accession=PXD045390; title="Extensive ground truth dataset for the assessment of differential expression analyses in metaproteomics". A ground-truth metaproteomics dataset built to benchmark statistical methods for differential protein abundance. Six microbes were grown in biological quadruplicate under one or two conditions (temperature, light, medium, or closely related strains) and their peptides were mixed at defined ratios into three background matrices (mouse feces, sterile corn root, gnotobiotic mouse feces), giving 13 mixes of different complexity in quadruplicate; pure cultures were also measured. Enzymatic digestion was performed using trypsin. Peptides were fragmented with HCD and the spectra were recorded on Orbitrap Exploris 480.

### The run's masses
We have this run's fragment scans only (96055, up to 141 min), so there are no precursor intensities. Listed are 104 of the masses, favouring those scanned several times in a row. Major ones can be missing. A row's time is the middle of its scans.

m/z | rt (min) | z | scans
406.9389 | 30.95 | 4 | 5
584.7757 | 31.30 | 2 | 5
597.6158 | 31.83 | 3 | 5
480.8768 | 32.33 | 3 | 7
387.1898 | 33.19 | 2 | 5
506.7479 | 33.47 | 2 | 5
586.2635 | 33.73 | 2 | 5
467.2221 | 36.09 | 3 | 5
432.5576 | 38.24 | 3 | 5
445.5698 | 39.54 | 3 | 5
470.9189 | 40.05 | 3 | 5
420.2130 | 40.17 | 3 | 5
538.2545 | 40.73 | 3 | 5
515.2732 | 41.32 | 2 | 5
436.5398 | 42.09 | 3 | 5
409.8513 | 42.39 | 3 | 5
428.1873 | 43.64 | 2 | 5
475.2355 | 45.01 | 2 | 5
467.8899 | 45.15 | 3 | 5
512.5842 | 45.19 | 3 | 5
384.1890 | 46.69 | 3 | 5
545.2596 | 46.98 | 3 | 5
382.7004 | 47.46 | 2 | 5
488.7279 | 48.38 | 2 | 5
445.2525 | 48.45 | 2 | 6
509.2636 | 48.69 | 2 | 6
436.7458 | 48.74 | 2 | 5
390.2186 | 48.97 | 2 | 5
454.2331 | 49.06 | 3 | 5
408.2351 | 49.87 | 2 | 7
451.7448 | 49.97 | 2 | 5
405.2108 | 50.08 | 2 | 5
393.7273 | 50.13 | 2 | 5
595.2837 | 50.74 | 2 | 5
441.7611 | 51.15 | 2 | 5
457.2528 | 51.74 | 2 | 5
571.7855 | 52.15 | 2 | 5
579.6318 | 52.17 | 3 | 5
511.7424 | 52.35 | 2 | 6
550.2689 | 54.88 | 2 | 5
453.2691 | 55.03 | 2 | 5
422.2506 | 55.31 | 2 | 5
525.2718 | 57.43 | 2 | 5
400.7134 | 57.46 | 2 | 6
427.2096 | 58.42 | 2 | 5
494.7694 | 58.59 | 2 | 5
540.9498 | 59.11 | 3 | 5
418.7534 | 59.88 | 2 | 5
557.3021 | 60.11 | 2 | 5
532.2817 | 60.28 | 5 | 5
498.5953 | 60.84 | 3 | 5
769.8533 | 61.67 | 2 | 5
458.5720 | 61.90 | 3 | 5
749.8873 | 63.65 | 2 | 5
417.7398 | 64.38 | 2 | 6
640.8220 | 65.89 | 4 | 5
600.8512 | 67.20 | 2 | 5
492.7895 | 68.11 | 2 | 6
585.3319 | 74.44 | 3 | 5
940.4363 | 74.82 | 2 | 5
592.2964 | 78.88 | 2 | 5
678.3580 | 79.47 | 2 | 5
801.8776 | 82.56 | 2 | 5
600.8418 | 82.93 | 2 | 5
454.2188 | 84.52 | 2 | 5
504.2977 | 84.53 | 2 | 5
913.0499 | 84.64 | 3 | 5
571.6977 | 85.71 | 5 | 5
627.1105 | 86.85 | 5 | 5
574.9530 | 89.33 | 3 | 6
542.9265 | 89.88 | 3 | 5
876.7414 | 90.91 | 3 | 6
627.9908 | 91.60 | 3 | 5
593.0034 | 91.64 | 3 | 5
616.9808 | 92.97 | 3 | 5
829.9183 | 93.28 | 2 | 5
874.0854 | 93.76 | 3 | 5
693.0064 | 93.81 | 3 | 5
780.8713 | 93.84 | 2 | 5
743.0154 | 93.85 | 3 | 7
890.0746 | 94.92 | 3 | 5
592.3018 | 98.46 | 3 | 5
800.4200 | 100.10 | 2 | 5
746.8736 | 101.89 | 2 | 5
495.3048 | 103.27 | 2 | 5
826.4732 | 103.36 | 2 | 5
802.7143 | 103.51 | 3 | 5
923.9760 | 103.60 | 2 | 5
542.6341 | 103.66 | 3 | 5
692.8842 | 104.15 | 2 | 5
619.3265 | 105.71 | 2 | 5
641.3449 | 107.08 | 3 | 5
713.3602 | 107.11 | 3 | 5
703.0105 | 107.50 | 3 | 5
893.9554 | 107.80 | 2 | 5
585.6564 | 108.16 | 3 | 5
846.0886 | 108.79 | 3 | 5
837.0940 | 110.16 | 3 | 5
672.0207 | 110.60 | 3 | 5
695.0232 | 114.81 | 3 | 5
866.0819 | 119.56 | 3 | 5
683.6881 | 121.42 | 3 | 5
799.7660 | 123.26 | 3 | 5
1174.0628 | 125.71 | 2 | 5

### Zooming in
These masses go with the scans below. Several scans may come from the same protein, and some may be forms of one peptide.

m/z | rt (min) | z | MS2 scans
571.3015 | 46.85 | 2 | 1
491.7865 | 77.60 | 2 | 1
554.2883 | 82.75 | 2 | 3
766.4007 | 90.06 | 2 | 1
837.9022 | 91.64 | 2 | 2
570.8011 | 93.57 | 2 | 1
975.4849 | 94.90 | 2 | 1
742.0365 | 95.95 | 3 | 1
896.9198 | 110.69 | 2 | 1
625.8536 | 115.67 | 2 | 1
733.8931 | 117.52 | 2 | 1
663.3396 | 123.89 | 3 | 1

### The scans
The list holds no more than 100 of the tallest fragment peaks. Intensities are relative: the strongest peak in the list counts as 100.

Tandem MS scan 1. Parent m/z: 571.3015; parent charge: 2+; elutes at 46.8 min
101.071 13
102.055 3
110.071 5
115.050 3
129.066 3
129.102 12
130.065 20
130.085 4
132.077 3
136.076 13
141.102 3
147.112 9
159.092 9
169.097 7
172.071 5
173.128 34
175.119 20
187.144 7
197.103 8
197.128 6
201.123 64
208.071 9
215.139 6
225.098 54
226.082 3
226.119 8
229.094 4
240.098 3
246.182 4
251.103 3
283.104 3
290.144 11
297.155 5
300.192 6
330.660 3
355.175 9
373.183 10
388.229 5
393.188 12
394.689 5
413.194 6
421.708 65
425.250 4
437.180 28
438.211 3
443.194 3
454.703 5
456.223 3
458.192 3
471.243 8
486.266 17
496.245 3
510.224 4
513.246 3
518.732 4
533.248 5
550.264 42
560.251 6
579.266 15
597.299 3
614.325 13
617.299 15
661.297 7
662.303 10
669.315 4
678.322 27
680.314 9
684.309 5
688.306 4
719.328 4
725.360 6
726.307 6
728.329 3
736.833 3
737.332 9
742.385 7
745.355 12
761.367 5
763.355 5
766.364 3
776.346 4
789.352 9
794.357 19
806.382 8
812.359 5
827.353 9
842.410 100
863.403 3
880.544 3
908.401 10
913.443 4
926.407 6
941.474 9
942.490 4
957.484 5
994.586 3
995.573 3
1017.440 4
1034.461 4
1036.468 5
Proposed peptides:
1. SIVPQNDAAAR | high, 99%
From: ATP-binding component of ABC transporter (RL2660, Q1MFX5, Rhizobium johnstonii)
Marked peaks: 101.071 (imm. Q), 173.128 (a2+), 175.119 (y1+), 201.123 (b2+), 300.192 (b3+), 373.183 (y7++), 388.229 (y4+), 413.194 (y8-NH3++), 421.708 (y8++), 471.243 (y9++), 617.299 (y6+), 728.329 (y7-NH3+), 745.355 (y7+), 842.410 (y8+), 941.474 (y9+)
Further peaks fit a co-eluting peptide: SHPAWTGGNQQLM[Oxidation]DR, charge 3, m/z 571.93; its peaks: 225.098 (b2+), 290.144 (y2+), 393.188 (b4+), 437.180 (y3+), 550.264 (y4+), 579.266 (b5+), 678.322 (y5+), 680.314 (b6+), 737.332 (b7+), 794.357 (b8+), 806.382 (y6+), 908.401 (b9+), 1034.461 (y9+)

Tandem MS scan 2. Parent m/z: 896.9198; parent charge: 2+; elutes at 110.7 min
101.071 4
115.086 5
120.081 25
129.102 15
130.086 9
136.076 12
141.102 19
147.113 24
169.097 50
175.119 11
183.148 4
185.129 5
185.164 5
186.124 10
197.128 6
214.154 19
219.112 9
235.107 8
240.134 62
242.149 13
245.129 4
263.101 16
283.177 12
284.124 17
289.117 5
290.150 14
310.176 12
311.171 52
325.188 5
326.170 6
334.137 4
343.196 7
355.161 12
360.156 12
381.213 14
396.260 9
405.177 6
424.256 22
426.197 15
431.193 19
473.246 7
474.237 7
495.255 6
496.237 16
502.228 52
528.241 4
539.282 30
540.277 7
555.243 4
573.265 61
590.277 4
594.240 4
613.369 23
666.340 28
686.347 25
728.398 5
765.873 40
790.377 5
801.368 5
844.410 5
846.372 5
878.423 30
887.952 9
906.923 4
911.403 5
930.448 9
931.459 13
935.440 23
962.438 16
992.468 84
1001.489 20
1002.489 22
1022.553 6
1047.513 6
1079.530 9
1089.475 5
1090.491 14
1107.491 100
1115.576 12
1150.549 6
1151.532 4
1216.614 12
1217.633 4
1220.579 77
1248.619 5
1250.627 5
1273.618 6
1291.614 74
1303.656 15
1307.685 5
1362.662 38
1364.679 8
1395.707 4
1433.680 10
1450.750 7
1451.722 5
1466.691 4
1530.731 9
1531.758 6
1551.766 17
Proposed peptides:
1. FDPAAALDGGPDGLDAYK | high, 99%
From: Release factor glutamine methyltransferase (hemK, Q1MBB3, Rhizobium johnstonii)
Marked peaks: 120.081 (imm. F), 129.102 (y1-H2O+), 130.086 (y1-NH3+), 136.076 (imm. Y), 141.102 (int PA-CO), 147.113 (y1+), 169.097 (int PA), 185.129 (int AL), 235.107 (a2+), 240.134 (int PAA), 263.101 (b2+), 284.124 (int DPA), 310.176 (y2+), 311.171 (int PAAA), 355.161 (int DPAA), 360.156 (b3+), 381.213 (y3+), 424.256 (int PAAAL), 431.193 (b4+), 496.237 (y4+), 502.228 (b5+), 539.282 (int PAAALD), 573.265 (b6+), 666.340 (y6+), 686.347 (b7+), 765.873 (y16++), 801.368 (b8+), 878.423 (y8+), 935.440 (y9+), 992.468 (y10+), 1089.475 (y11-H2O+), 1107.491 (y11+), 1220.579 (y12+), 1273.618 (y13-H2O+), 1291.614 (y13+), 1362.662 (y14+), 1433.680 (y15+), 1530.731 (y16+)

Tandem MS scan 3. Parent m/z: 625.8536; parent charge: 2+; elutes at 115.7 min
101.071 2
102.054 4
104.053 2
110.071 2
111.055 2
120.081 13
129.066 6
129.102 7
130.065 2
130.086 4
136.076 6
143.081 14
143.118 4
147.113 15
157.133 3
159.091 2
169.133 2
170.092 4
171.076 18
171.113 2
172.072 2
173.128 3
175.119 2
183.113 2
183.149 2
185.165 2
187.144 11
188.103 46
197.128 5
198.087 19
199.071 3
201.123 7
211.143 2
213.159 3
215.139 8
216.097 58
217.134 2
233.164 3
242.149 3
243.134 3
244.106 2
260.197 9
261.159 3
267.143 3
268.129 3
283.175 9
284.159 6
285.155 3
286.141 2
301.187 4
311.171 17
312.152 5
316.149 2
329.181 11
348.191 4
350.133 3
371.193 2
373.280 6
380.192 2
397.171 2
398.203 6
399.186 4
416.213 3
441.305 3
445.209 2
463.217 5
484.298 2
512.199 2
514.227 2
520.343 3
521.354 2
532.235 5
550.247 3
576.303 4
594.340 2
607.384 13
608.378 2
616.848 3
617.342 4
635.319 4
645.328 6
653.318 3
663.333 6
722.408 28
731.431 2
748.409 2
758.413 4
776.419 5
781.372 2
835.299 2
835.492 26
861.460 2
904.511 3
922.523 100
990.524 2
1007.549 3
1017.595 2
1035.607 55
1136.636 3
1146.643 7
Proposed peptides:
1. NTLSLDSFLLK | high, 99%
From: histidine kinase (RL3706, Q1MCY5, Rhizobium johnstonii)
Marked peaks: 120.081 (imm. F), 129.102 (y1-H2O+), 130.086 (y1-NH3+), 147.113 (y1+), 173.128 (int LS-CO), 183.113 (int LS-H2O), 187.144 (int TL-CO), 188.103 (a2+), 197.128 (int TL-H2O), 198.087 (b2-H2O+), 199.071 (b2-NH3+), 201.123 (int LS), 215.139 (int TL), 216.097 (b2+), 233.164 (int FL-CO), 260.197 (y2+), 261.159 (int FL), 301.187 (a3+), 311.171 (b3-H2O+), 312.152 (b3-NH3+), 316.149 (int SLD), 329.181 (b3+), 348.191 (int SFL), 350.133 (int DSF), 373.280 (y3+), 398.203 (b4-H2O+), 399.186 (b4-NH3+), 416.213 (b4+), 463.217 (int LDSF), 520.343 (y4+), 607.384 (y5+), 616.848 (p-H2O++), 617.342 (p-NH3++), 722.408 (y6+), 835.492 (y7+), 904.511 (y8-H2O+), 922.523 (y8+), 1017.595 (y9-H2O+), 1035.607 (y9+)

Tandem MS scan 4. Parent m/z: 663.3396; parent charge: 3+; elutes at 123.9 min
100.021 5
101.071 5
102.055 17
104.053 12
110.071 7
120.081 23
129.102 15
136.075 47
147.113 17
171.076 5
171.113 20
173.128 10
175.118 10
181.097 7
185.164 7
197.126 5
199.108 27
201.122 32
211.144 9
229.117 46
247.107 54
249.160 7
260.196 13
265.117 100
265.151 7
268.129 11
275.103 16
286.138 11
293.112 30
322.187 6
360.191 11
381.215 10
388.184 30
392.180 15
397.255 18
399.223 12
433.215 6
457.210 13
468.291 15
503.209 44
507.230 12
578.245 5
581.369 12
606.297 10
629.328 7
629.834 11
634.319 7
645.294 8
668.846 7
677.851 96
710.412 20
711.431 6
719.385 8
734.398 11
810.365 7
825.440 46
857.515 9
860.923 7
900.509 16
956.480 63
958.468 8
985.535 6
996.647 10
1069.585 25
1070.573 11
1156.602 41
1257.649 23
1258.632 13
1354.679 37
Proposed peptides:
1. EYLDLPTSLMDELAHLK | high, 99%
From: ATP-binding component of ABC transporter (RL2660, Q1MFX5, Rhizobium johnstonii)
Marked peaks: 102.055 (a1+), 104.053 (imm. M), 110.071 (imm. H), 129.102 (y1-H2O+), 136.075 (imm. Y), 147.113 (y1+), 171.113 (int PT-CO), 173.128 (int SL-CO), 181.097 (int PT-H2O), 199.108 (int PT), 201.122 (int SL), 211.144 (int LP), 229.117 (int LD), 260.196 (y2+), 265.117 (a2+), 268.129 (int PTS-H2O), 275.103 (b2-H2O+), 286.138 (int PTS), 293.112 (b2+), 322.187 (int LAH), 388.184 (b3-H2O+), 392.180 (int YLD), 397.255 (y3+), 399.223 (int LPTS), 468.291 (y4+), 503.209 (b4-H2O+), 581.369 (y5+), 629.328 (y11++), 634.319 (b5+), 668.846 (y12-H2O++), 677.851 (y12++), 710.412 (y6+), 734.398 (y13++), 825.440 (y7+), 956.480 (y8+), 1069.585 (y9+), 1156.602 (y10+), 1257.649 (y11+), 1354.679 (y12+)

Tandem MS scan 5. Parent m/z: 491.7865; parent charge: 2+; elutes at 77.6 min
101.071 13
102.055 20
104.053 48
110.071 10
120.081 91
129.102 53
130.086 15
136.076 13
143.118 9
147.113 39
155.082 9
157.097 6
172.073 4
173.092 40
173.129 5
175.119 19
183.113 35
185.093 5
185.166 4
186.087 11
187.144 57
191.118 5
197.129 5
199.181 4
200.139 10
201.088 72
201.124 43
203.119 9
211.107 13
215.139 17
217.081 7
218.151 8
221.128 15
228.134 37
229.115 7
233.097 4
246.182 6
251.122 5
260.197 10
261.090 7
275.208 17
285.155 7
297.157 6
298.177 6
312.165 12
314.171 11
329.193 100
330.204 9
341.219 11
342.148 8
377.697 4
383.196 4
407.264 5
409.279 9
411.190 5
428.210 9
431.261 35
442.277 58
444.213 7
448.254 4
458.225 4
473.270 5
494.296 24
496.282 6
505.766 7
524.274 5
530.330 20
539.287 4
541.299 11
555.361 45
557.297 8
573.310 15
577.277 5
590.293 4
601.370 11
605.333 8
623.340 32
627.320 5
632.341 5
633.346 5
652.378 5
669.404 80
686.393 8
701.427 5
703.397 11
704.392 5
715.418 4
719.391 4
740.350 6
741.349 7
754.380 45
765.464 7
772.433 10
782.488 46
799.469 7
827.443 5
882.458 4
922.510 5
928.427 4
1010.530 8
Proposed peptides:
1. AELNLIPGR | high, 99%
From: histidine kinase (RL3706, Q1MCY5, Rhizobium johnstonii)
Marked peaks: 102.055 (imm. E), 173.092 (a2+), 175.119 (y1+), 201.088 (b2+), 312.165 (y3-NH3+), 314.171 (b3+), 329.193 (y3+), 341.219 (int LNL), 411.190 (b4-NH3+), 428.210 (b4+), 442.277 (y4+), 524.274 (b5-NH3+), 541.299 (b5+), 555.361 (y5+), 652.378 (y6-NH3+), 669.404 (y6+), 765.464 (y7-NH3+), 782.488 (y7+)
Further peaks fit a co-eluting peptide: EVMESFIK, charge 2, m/z 491.75; its peaks: 147.113 (y1+), 260.197 (y2+), 407.264 (y3+), 494.296 (y4+), 623.340 (y5+), 754.380 (y6+)

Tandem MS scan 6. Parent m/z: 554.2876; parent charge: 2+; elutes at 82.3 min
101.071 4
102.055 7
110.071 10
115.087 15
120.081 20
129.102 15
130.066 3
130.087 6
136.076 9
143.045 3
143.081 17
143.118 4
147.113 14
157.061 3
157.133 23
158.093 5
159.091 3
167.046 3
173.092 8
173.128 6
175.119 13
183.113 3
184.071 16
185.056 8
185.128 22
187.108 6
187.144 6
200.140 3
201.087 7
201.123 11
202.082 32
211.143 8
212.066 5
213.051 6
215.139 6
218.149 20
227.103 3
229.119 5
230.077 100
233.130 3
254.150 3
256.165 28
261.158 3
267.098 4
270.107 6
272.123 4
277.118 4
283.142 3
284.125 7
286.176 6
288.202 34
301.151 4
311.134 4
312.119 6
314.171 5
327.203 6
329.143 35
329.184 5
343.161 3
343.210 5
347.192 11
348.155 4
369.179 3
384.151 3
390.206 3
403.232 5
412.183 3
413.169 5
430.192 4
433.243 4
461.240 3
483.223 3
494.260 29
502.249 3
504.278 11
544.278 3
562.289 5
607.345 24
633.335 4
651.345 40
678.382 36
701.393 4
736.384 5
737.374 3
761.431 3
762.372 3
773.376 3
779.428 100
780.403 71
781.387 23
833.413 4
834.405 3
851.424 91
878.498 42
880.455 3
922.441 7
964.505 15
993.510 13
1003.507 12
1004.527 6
Proposed peptides:
1. NDVTAIFEAK | high, 99%
From: Release factor glutamine methyltransferase (hemK, Q1MBB3, Rhizobium johnstonii)
Marked peaks: 102.055 (imm. E), 120.081 (imm. F), 129.102 (y1-H2O+), 130.087 (y1-NH3+), 147.113 (y1+), 157.133 (int AI-CO), 173.092 (int TA), 185.128 (int AI), 200.140 (y2-H2O+), 201.087 (int EA), 201.123 (y2-NH3+), 202.082 (a2+), 212.066 (b2-H2O+), 213.051 (b2-NH3+), 218.149 (y2+), 230.077 (b2+), 261.158 (int IF), 277.118 (int FE), 286.176 (int TAI), 301.151 (a3+), 311.134 (b3-H2O+), 312.119 (b3-NH3+), 329.143 (b3+), 329.184 (y3-H2O+), 347.192 (y3+), 348.155 (int FEA), 412.183 (b4-H2O+), 413.169 (b4-NH3+), 430.192 (b4+), 433.243 (int TAIF), 461.240 (int AIFE), 483.223 (b5-H2O+), 494.260 (y4+), 607.345 (y5+), 678.382 (y6+), 779.428 (y7+), 878.498 (y8+)

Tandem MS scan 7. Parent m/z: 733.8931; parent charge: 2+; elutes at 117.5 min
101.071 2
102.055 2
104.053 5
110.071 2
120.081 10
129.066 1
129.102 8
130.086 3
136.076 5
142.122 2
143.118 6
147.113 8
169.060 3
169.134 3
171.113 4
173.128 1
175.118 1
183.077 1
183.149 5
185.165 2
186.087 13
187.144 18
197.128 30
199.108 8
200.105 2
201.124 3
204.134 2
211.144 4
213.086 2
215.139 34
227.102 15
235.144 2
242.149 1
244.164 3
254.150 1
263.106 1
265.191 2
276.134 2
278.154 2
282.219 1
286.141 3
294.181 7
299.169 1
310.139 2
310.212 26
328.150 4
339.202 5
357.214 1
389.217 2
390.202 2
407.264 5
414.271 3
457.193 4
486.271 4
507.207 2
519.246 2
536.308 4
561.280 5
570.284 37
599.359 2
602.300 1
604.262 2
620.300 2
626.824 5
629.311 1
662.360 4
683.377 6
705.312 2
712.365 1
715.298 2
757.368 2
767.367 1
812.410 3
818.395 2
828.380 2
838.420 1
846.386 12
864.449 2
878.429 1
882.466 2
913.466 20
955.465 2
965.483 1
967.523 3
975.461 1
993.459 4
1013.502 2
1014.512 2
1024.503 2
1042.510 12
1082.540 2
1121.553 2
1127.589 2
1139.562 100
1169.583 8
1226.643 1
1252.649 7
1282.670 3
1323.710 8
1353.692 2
Proposed peptides:
1. LTIPETEFEIFK | high, 99%
From: histidine kinase (RL3706, Q1MCY5, Rhizobium johnstonii)
Marked peaks: 102.055 (imm. E), 120.081 (imm. F), 129.102 (y1-H2O+), 130.086 (y1-NH3+), 147.113 (y1+), 183.149 (int IP-CO), 187.144 (a2+), 197.128 (b2-H2O+), 199.108 (int PE-CO), 211.144 (int IP), 215.139 (b2+), 227.102 (int PE), 294.181 (y2+), 310.139 (int PET-H2O), 310.212 (b3-H2O+), 328.150 (int PET), 390.202 (int FEI), 407.264 (y3+), 457.193 (int PETE), 507.207 (int ETEF), 519.246 (int EFEI), 536.308 (y4+), 561.280 (y9-H2O++), 570.284 (y9++), 604.262 (int PETEF), 626.824 (y10++), 683.377 (y5+), 913.466 (y7+), 1024.503 (y8-H2O+), 1042.510 (y8+), 1121.553 (y9-H2O+), 1139.562 (y9+), 1252.649 (y10+), 1353.692 (y11+)
Further peaks fit a co-eluting peptide: GQISDGNFLEFLK, charge 2, m/z 734.38; its peaks: 186.087 (b2+), 299.169 (b3+), 967.523 (y8+), 1169.583 (y10+), 1282.670 (y11+)

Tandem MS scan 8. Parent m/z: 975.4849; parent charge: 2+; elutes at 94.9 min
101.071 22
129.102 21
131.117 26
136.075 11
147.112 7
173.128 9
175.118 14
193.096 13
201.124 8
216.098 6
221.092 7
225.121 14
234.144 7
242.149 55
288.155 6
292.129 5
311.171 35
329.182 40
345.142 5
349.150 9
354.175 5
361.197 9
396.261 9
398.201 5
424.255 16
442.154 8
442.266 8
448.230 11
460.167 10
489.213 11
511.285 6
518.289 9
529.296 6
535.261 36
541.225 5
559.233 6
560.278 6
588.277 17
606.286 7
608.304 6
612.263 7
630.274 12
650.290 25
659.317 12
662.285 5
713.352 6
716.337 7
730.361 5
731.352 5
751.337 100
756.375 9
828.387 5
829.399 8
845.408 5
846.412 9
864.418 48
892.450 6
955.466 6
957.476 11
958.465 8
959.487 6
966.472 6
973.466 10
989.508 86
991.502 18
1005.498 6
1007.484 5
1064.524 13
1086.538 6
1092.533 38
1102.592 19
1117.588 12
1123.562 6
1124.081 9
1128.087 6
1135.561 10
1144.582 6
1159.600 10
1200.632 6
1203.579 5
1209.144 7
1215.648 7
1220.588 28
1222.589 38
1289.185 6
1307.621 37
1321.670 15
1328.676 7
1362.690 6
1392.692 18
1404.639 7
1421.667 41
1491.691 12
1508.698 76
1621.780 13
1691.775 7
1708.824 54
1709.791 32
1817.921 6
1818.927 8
Proposed peptides:
1. LQSLSNSQDLITDSSWR | high, 99%
From: histidine kinase (RL3706, Q1MCY5, Rhizobium johnstonii)
Marked peaks: 101.071 (imm. Q), 173.128 (int SL-CO), 175.118 (y1+), 201.124 (int SL), 216.098 (int QS), 225.121 (b2-NH3+), 242.149 (b2+), 288.155 (int SLS), 311.171 (b3-H2O+), 329.182 (b3+), 361.197 (y2+), 424.255 (b4-H2O+), 442.266 (b4+), 448.230 (y3+), 511.285 (b5-H2O+), 529.296 (b5+), 535.261 (y4+), 650.290 (y5+), 713.352 (b7-NH3+), 751.337 (y6+), 846.412 (y7-H2O+), 864.418 (y7+), 959.487 (y8-H2O+), 966.472 (p-H2O++), 973.466 (b9+), 1086.538 (b10+), 1092.533 (y9+), 1220.588 (y10+), 1307.621 (y11+), 1404.639 (y12-NH3+), 1421.667 (y12+), 1508.698 (y13+), 1621.780 (y14+), 1691.775 (y15-NH3+), 1708.824 (y15+)
Further peaks fit a co-eluting peptide: TGDADVAVSAGNTGALMAMAK, charge 2, m/z 975.97; its peaks: 147.112 (y1+), 345.142 (b4+), 460.167 (b5+), 559.233 (b6+), 630.274 (b7+), 1064.524 (y11+), 1135.561 (y12+), 1222.589 (y13+), 1392.692 (y15+)

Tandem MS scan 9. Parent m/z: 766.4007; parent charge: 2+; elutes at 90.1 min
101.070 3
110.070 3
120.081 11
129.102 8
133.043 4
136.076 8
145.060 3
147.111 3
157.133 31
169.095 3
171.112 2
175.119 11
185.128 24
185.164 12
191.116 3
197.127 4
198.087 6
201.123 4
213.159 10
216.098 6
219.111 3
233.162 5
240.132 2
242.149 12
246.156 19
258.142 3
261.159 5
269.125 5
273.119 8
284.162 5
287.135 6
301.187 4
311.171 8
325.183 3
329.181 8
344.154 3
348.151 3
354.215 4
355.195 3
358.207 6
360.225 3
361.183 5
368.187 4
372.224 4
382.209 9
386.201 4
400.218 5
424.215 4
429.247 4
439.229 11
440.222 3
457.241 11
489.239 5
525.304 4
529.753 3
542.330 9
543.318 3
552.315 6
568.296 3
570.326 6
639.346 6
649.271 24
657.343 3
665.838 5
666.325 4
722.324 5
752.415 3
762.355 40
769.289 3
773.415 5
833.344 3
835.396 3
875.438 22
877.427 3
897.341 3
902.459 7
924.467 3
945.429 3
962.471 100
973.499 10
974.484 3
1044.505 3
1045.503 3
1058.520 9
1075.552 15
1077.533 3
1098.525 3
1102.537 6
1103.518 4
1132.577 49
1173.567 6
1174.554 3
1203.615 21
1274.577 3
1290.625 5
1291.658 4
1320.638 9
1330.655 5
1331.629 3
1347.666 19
Proposed peptides:
1. ALGSAGISILC[Carbamidomethyl]QDAR | high, 99%
From: histidine kinase (RL3706, Q1MCY5, Rhizobium johnstonii)
Marked peaks: 101.070 (imm. Q), 133.043 (imm. C(cam)), 145.060 (int GS), 157.133 (a2+), 171.112 (int LG), 175.119 (y1+), 185.128 (b2+), 198.087 (int GSA-H2O), 201.123 (int IS), 216.098 (int GSA), 240.132 (int LGS-H2O), 242.149 (b3+), 246.156 (y2+), 258.142 (int LGS), 273.119 (int GSAG), 301.187 (a4+), 311.171 (b4-H2O+), 329.181 (b4+), 344.154 (y3-NH3+), 361.183 (y3+), 372.224 (a5+), 382.209 (b5-H2O+), 400.218 (b5+), 429.247 (a6+), 439.229 (b6-H2O+), 457.241 (b6+), 489.239 (y4+), 542.330 (a7+), 552.315 (b7-H2O+), 570.326 (b7+), 639.346 (b8-H2O+), 649.271 (y5+), 762.355 (y6+), 875.438 (y7+), 962.471 (y8+), 1058.520 (y9-NH3+), 1075.552 (y9+), 1132.577 (y10+), 1203.615 (y11+), 1347.666 (y13+)

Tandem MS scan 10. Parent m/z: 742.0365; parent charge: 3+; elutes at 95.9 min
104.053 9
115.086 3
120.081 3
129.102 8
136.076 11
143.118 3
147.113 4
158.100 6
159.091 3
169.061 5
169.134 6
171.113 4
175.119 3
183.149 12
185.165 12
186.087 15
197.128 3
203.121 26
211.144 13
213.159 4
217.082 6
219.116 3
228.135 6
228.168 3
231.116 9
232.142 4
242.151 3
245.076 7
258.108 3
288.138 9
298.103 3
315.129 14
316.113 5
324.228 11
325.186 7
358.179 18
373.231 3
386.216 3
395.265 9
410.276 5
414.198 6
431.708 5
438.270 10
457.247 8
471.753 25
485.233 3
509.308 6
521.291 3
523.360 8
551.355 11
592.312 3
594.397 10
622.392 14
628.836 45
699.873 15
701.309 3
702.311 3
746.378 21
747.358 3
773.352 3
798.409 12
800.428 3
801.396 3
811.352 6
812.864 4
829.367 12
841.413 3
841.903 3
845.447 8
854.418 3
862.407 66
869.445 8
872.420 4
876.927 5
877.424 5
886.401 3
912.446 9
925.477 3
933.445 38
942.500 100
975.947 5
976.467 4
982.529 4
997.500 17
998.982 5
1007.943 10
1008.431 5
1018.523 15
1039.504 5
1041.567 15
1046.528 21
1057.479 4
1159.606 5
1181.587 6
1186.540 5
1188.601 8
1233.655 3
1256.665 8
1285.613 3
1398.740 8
Proposed peptides:
1. MVGLAADAADKYPSELSGGMIK | fairly high, 90%
From: ATP-binding component of ABC transporter (RL2660, Q1MFX5, Rhizobium johnstonii)
Marked peaks: 104.053 (imm. M), 129.102 (y1-H2O+), 136.076 (imm. Y), 147.113 (y1+), 203.121 (a2+), 231.116 (b2+), 288.138 (b3+), 592.312 (y6+), 841.413 (y16++), 876.927 (y17++), 877.424 (y17++ M+1), 912.446 (y18++), 997.500 (y20++), 1018.523 (y10+), 1039.504 (b21++), 1181.587 (y11+), 1285.613 (b13-H2O+)
Further peaks fit a co-eluting peptide: GGLPLLAPM[Oxidation]SEVAGR, charge 2, m/z 742.40; its peaks: 175.119 (y1+), 228.135 (b3+), 232.142 (y2+), 325.186 (b4+), 438.270 (b5+), 551.355 (b6+), 622.392 (b7+), 862.407 (y8+), 933.445 (y9+), 1046.528 (y10+), 1256.665 (y12+)

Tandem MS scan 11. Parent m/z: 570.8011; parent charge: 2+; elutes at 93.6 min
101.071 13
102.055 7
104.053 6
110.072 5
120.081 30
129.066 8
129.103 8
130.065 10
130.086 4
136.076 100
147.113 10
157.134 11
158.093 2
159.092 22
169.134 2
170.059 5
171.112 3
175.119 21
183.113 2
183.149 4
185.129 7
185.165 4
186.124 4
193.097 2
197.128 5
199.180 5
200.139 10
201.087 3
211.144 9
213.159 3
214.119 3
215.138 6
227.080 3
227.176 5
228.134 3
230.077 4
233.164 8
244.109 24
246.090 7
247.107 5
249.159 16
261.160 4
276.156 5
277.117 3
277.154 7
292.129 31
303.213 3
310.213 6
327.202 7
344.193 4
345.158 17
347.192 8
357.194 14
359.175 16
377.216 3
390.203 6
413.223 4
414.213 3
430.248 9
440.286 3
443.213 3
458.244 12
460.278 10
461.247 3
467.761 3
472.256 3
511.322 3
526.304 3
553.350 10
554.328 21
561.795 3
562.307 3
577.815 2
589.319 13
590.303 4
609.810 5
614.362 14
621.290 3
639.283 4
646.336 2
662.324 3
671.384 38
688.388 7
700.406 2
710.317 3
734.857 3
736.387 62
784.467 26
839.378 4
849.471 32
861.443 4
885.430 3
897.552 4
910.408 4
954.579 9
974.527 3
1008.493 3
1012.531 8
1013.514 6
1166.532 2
Proposed peptides:
1. GAYLFELAEK | high, 99%
From: histidine kinase (RL3706, Q1MCY5, Rhizobium johnstonii)
Marked peaks: 101.071 (a2+), 102.055 (imm. E), 120.081 (imm. F), 129.066 (b2+), 129.103 (y1-H2O+), 130.086 (y1-NH3+), 136.076 (imm. Y), 147.113 (y1+), 276.156 (y2+), 292.129 (b3+), 347.192 (y3+), 390.203 (int LFE), 443.213 (int ELAE), 460.278 (y4+), 561.795 (p-H2O++), 589.319 (y5+), 736.387 (y6+), 849.471 (y7+), 1012.531 (y8+)
Further peaks fit a co-eluting peptide: WGIIGPGTIAR, charge 2, m/z 570.83; its peaks: 175.119 (y1+), 244.109 (b2+), 357.194 (b3+), 614.362 (y6+), 671.384 (y7+), 784.467 (y8+), 897.552 (y9+), 954.579 (y10+)

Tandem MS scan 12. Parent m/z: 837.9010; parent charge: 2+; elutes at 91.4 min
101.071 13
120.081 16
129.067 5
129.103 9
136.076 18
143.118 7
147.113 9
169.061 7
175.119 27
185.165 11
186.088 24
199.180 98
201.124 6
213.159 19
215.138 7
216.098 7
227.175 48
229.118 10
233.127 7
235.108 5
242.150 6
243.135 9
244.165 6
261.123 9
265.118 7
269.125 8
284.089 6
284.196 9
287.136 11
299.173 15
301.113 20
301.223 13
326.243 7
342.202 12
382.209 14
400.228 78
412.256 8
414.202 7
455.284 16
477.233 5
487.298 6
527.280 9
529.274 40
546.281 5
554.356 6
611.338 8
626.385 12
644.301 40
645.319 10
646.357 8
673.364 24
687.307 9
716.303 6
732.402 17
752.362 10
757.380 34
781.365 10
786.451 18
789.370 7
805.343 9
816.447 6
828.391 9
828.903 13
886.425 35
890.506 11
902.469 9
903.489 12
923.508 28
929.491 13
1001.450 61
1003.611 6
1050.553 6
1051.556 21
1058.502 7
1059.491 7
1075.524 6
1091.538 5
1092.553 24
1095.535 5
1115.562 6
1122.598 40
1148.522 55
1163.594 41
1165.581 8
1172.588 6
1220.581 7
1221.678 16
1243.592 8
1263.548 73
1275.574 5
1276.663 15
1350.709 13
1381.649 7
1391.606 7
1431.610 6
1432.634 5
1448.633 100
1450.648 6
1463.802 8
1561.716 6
Proposed peptides:
1. ILGQDFDELDEPQR | high, 99%
From: ATP-binding component of ABC transporter (RL2660, Q1MFX5, Rhizobium johnstonii)
Marked peaks: 101.071 (imm. Q), 120.081 (imm. F), 175.119 (y1+), 186.088 (int GQ), 199.180 (a2+), 201.124 (int LD-CO), 215.138 (int EL-CO), 227.175 (b2+), 229.118 (int LD), 243.135 (int EL), 284.196 (b3+), 299.173 (int LGQ), 301.113 (int GQD), 400.228 (y3+), 412.256 (b4+), 527.280 (b5+), 529.274 (y4+), 644.301 (y5+), 687.307 (y11-H2O++), 716.303 (y12-NH3++), 757.380 (y6+), 781.365 (y13++), 789.370 (b7+), 828.903 (p-H2O++), 886.425 (y7+), 1001.450 (y8+), 1148.522 (y9+), 1263.548 (y10+), 1275.574 (b11+), 1391.606 (y11+), 1431.610 (y12-NH3+), 1448.633 (y12+), 1561.716 (y13+)
Further peaks fit a co-eluting peptide: LVLEVAQHLGENVVR, charge 2, m/z 838.48; its peaks: 213.159 (b2+), 326.243 (b3+), 455.284 (b4+), 487.298 (y4+), 554.356 (b5+), 673.364 (y6+), 786.451 (y7+), 890.506 (b8+), 923.508 (y8+), 1051.556 (y9+), 1122.598 (y10+), 1350.709 (y12+), 1463.802 (y13+)

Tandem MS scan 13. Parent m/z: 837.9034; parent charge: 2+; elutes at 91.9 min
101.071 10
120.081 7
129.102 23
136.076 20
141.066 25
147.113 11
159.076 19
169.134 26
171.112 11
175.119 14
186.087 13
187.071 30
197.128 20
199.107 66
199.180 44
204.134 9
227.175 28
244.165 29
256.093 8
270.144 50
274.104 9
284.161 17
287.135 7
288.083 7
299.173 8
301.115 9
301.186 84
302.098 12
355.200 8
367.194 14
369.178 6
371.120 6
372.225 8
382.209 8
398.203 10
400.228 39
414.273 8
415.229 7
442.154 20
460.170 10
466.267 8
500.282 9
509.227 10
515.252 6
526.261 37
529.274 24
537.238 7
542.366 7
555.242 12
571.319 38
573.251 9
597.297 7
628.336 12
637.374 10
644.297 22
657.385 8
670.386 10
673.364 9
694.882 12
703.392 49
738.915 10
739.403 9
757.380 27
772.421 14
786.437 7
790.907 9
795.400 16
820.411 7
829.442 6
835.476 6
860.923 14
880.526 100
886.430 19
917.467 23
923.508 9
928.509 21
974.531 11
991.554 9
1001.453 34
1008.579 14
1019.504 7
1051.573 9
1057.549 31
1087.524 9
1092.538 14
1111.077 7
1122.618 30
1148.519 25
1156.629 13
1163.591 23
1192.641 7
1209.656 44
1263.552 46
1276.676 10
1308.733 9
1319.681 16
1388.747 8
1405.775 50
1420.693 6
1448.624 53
Same precursor as scan 12 and at about the same time. Shared peaks include scan 12's y4+, y5+, y6+, y7+, y8+, y9+, y10+ and y12+.
Proposed peptides:
1. ILGQDFDELDEPQR | high, 99%
From: ATP-binding component of ABC transporter (RL2660, Q1MFX5, Rhizobium johnstonii)
Marked peaks: 101.071 (imm. Q), 120.081 (imm. F), 175.119 (y1+), 199.180 (a2+), 227.175 (b2+), 299.173 (int LGQ), 301.115 (int GQD), 400.228 (y3+), 529.274 (y4+), 644.297 (y5+), 757.380 (y6+), 886.430 (y7+), 1001.453 (y8+), 1148.519 (y9+), 1263.552 (y10+), 1448.624 (y12+)

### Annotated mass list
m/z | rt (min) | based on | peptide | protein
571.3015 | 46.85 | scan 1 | SIVPQNDAAAR | ATP-binding component of ABC transporter (Q1MFX5)
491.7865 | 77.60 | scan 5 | AELNLIPGR | histidine kinase (Q1MCY5)
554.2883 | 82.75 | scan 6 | NDVTAIFEAK | hemK
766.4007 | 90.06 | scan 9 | ALGSAGISILC[Carbamidomethyl]QDAR | histidine kinase (Q1MCY5)
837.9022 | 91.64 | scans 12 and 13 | ILGQDFDELDEPQR | ATP-binding component of ABC transporter (Q1MFX5)
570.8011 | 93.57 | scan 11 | GAYLFELAEK | histidine kinase (Q1MCY5)
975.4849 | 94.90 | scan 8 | LQSLSNSQDLITDSSWR | histidine kinase (Q1MCY5)
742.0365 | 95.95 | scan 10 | MVGLAADAADKYPSELSGGMIK | ATP-binding component of ABC transporter (Q1MFX5)
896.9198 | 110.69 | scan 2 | FDPAAALDGGPDGLDAYK | hemK
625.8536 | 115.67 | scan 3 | NTLSLDSFLLK | histidine kinase (Q1MCY5)
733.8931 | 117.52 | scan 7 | LTIPETEFEIFK | histidine kinase (Q1MCY5)
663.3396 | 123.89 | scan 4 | EYLDLPTSLMDELAHLK | ATP-binding component of ABC transporter (Q1MFX5)

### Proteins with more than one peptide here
- Scans 1, 4, 10, 12 and 13: 4 peptides of ATP-binding component of ABC transporter (RL2660, Q1MFX5, Rhizobium johnstonii). These scans cover residues 80-93, 125-141, 144-165 and 265-275 of its 281 residues.
- Scans 2 and 6: 2 peptides of Release factor glutamine methyltransferase (hemK, Q1MBB3, Rhizobium johnstonii). These scans cover residues 211-228 and 254-263 of its 286 residues.
- Scans 3, 5, 7, 8, 9 and 11: 6 peptides of histidine kinase (RL3706, Q1MCY5, Rhizobium johnstonii). These scans cover residues 15-29, 153-163, 168-194, 302-310 and 315-326 of its 328 residues.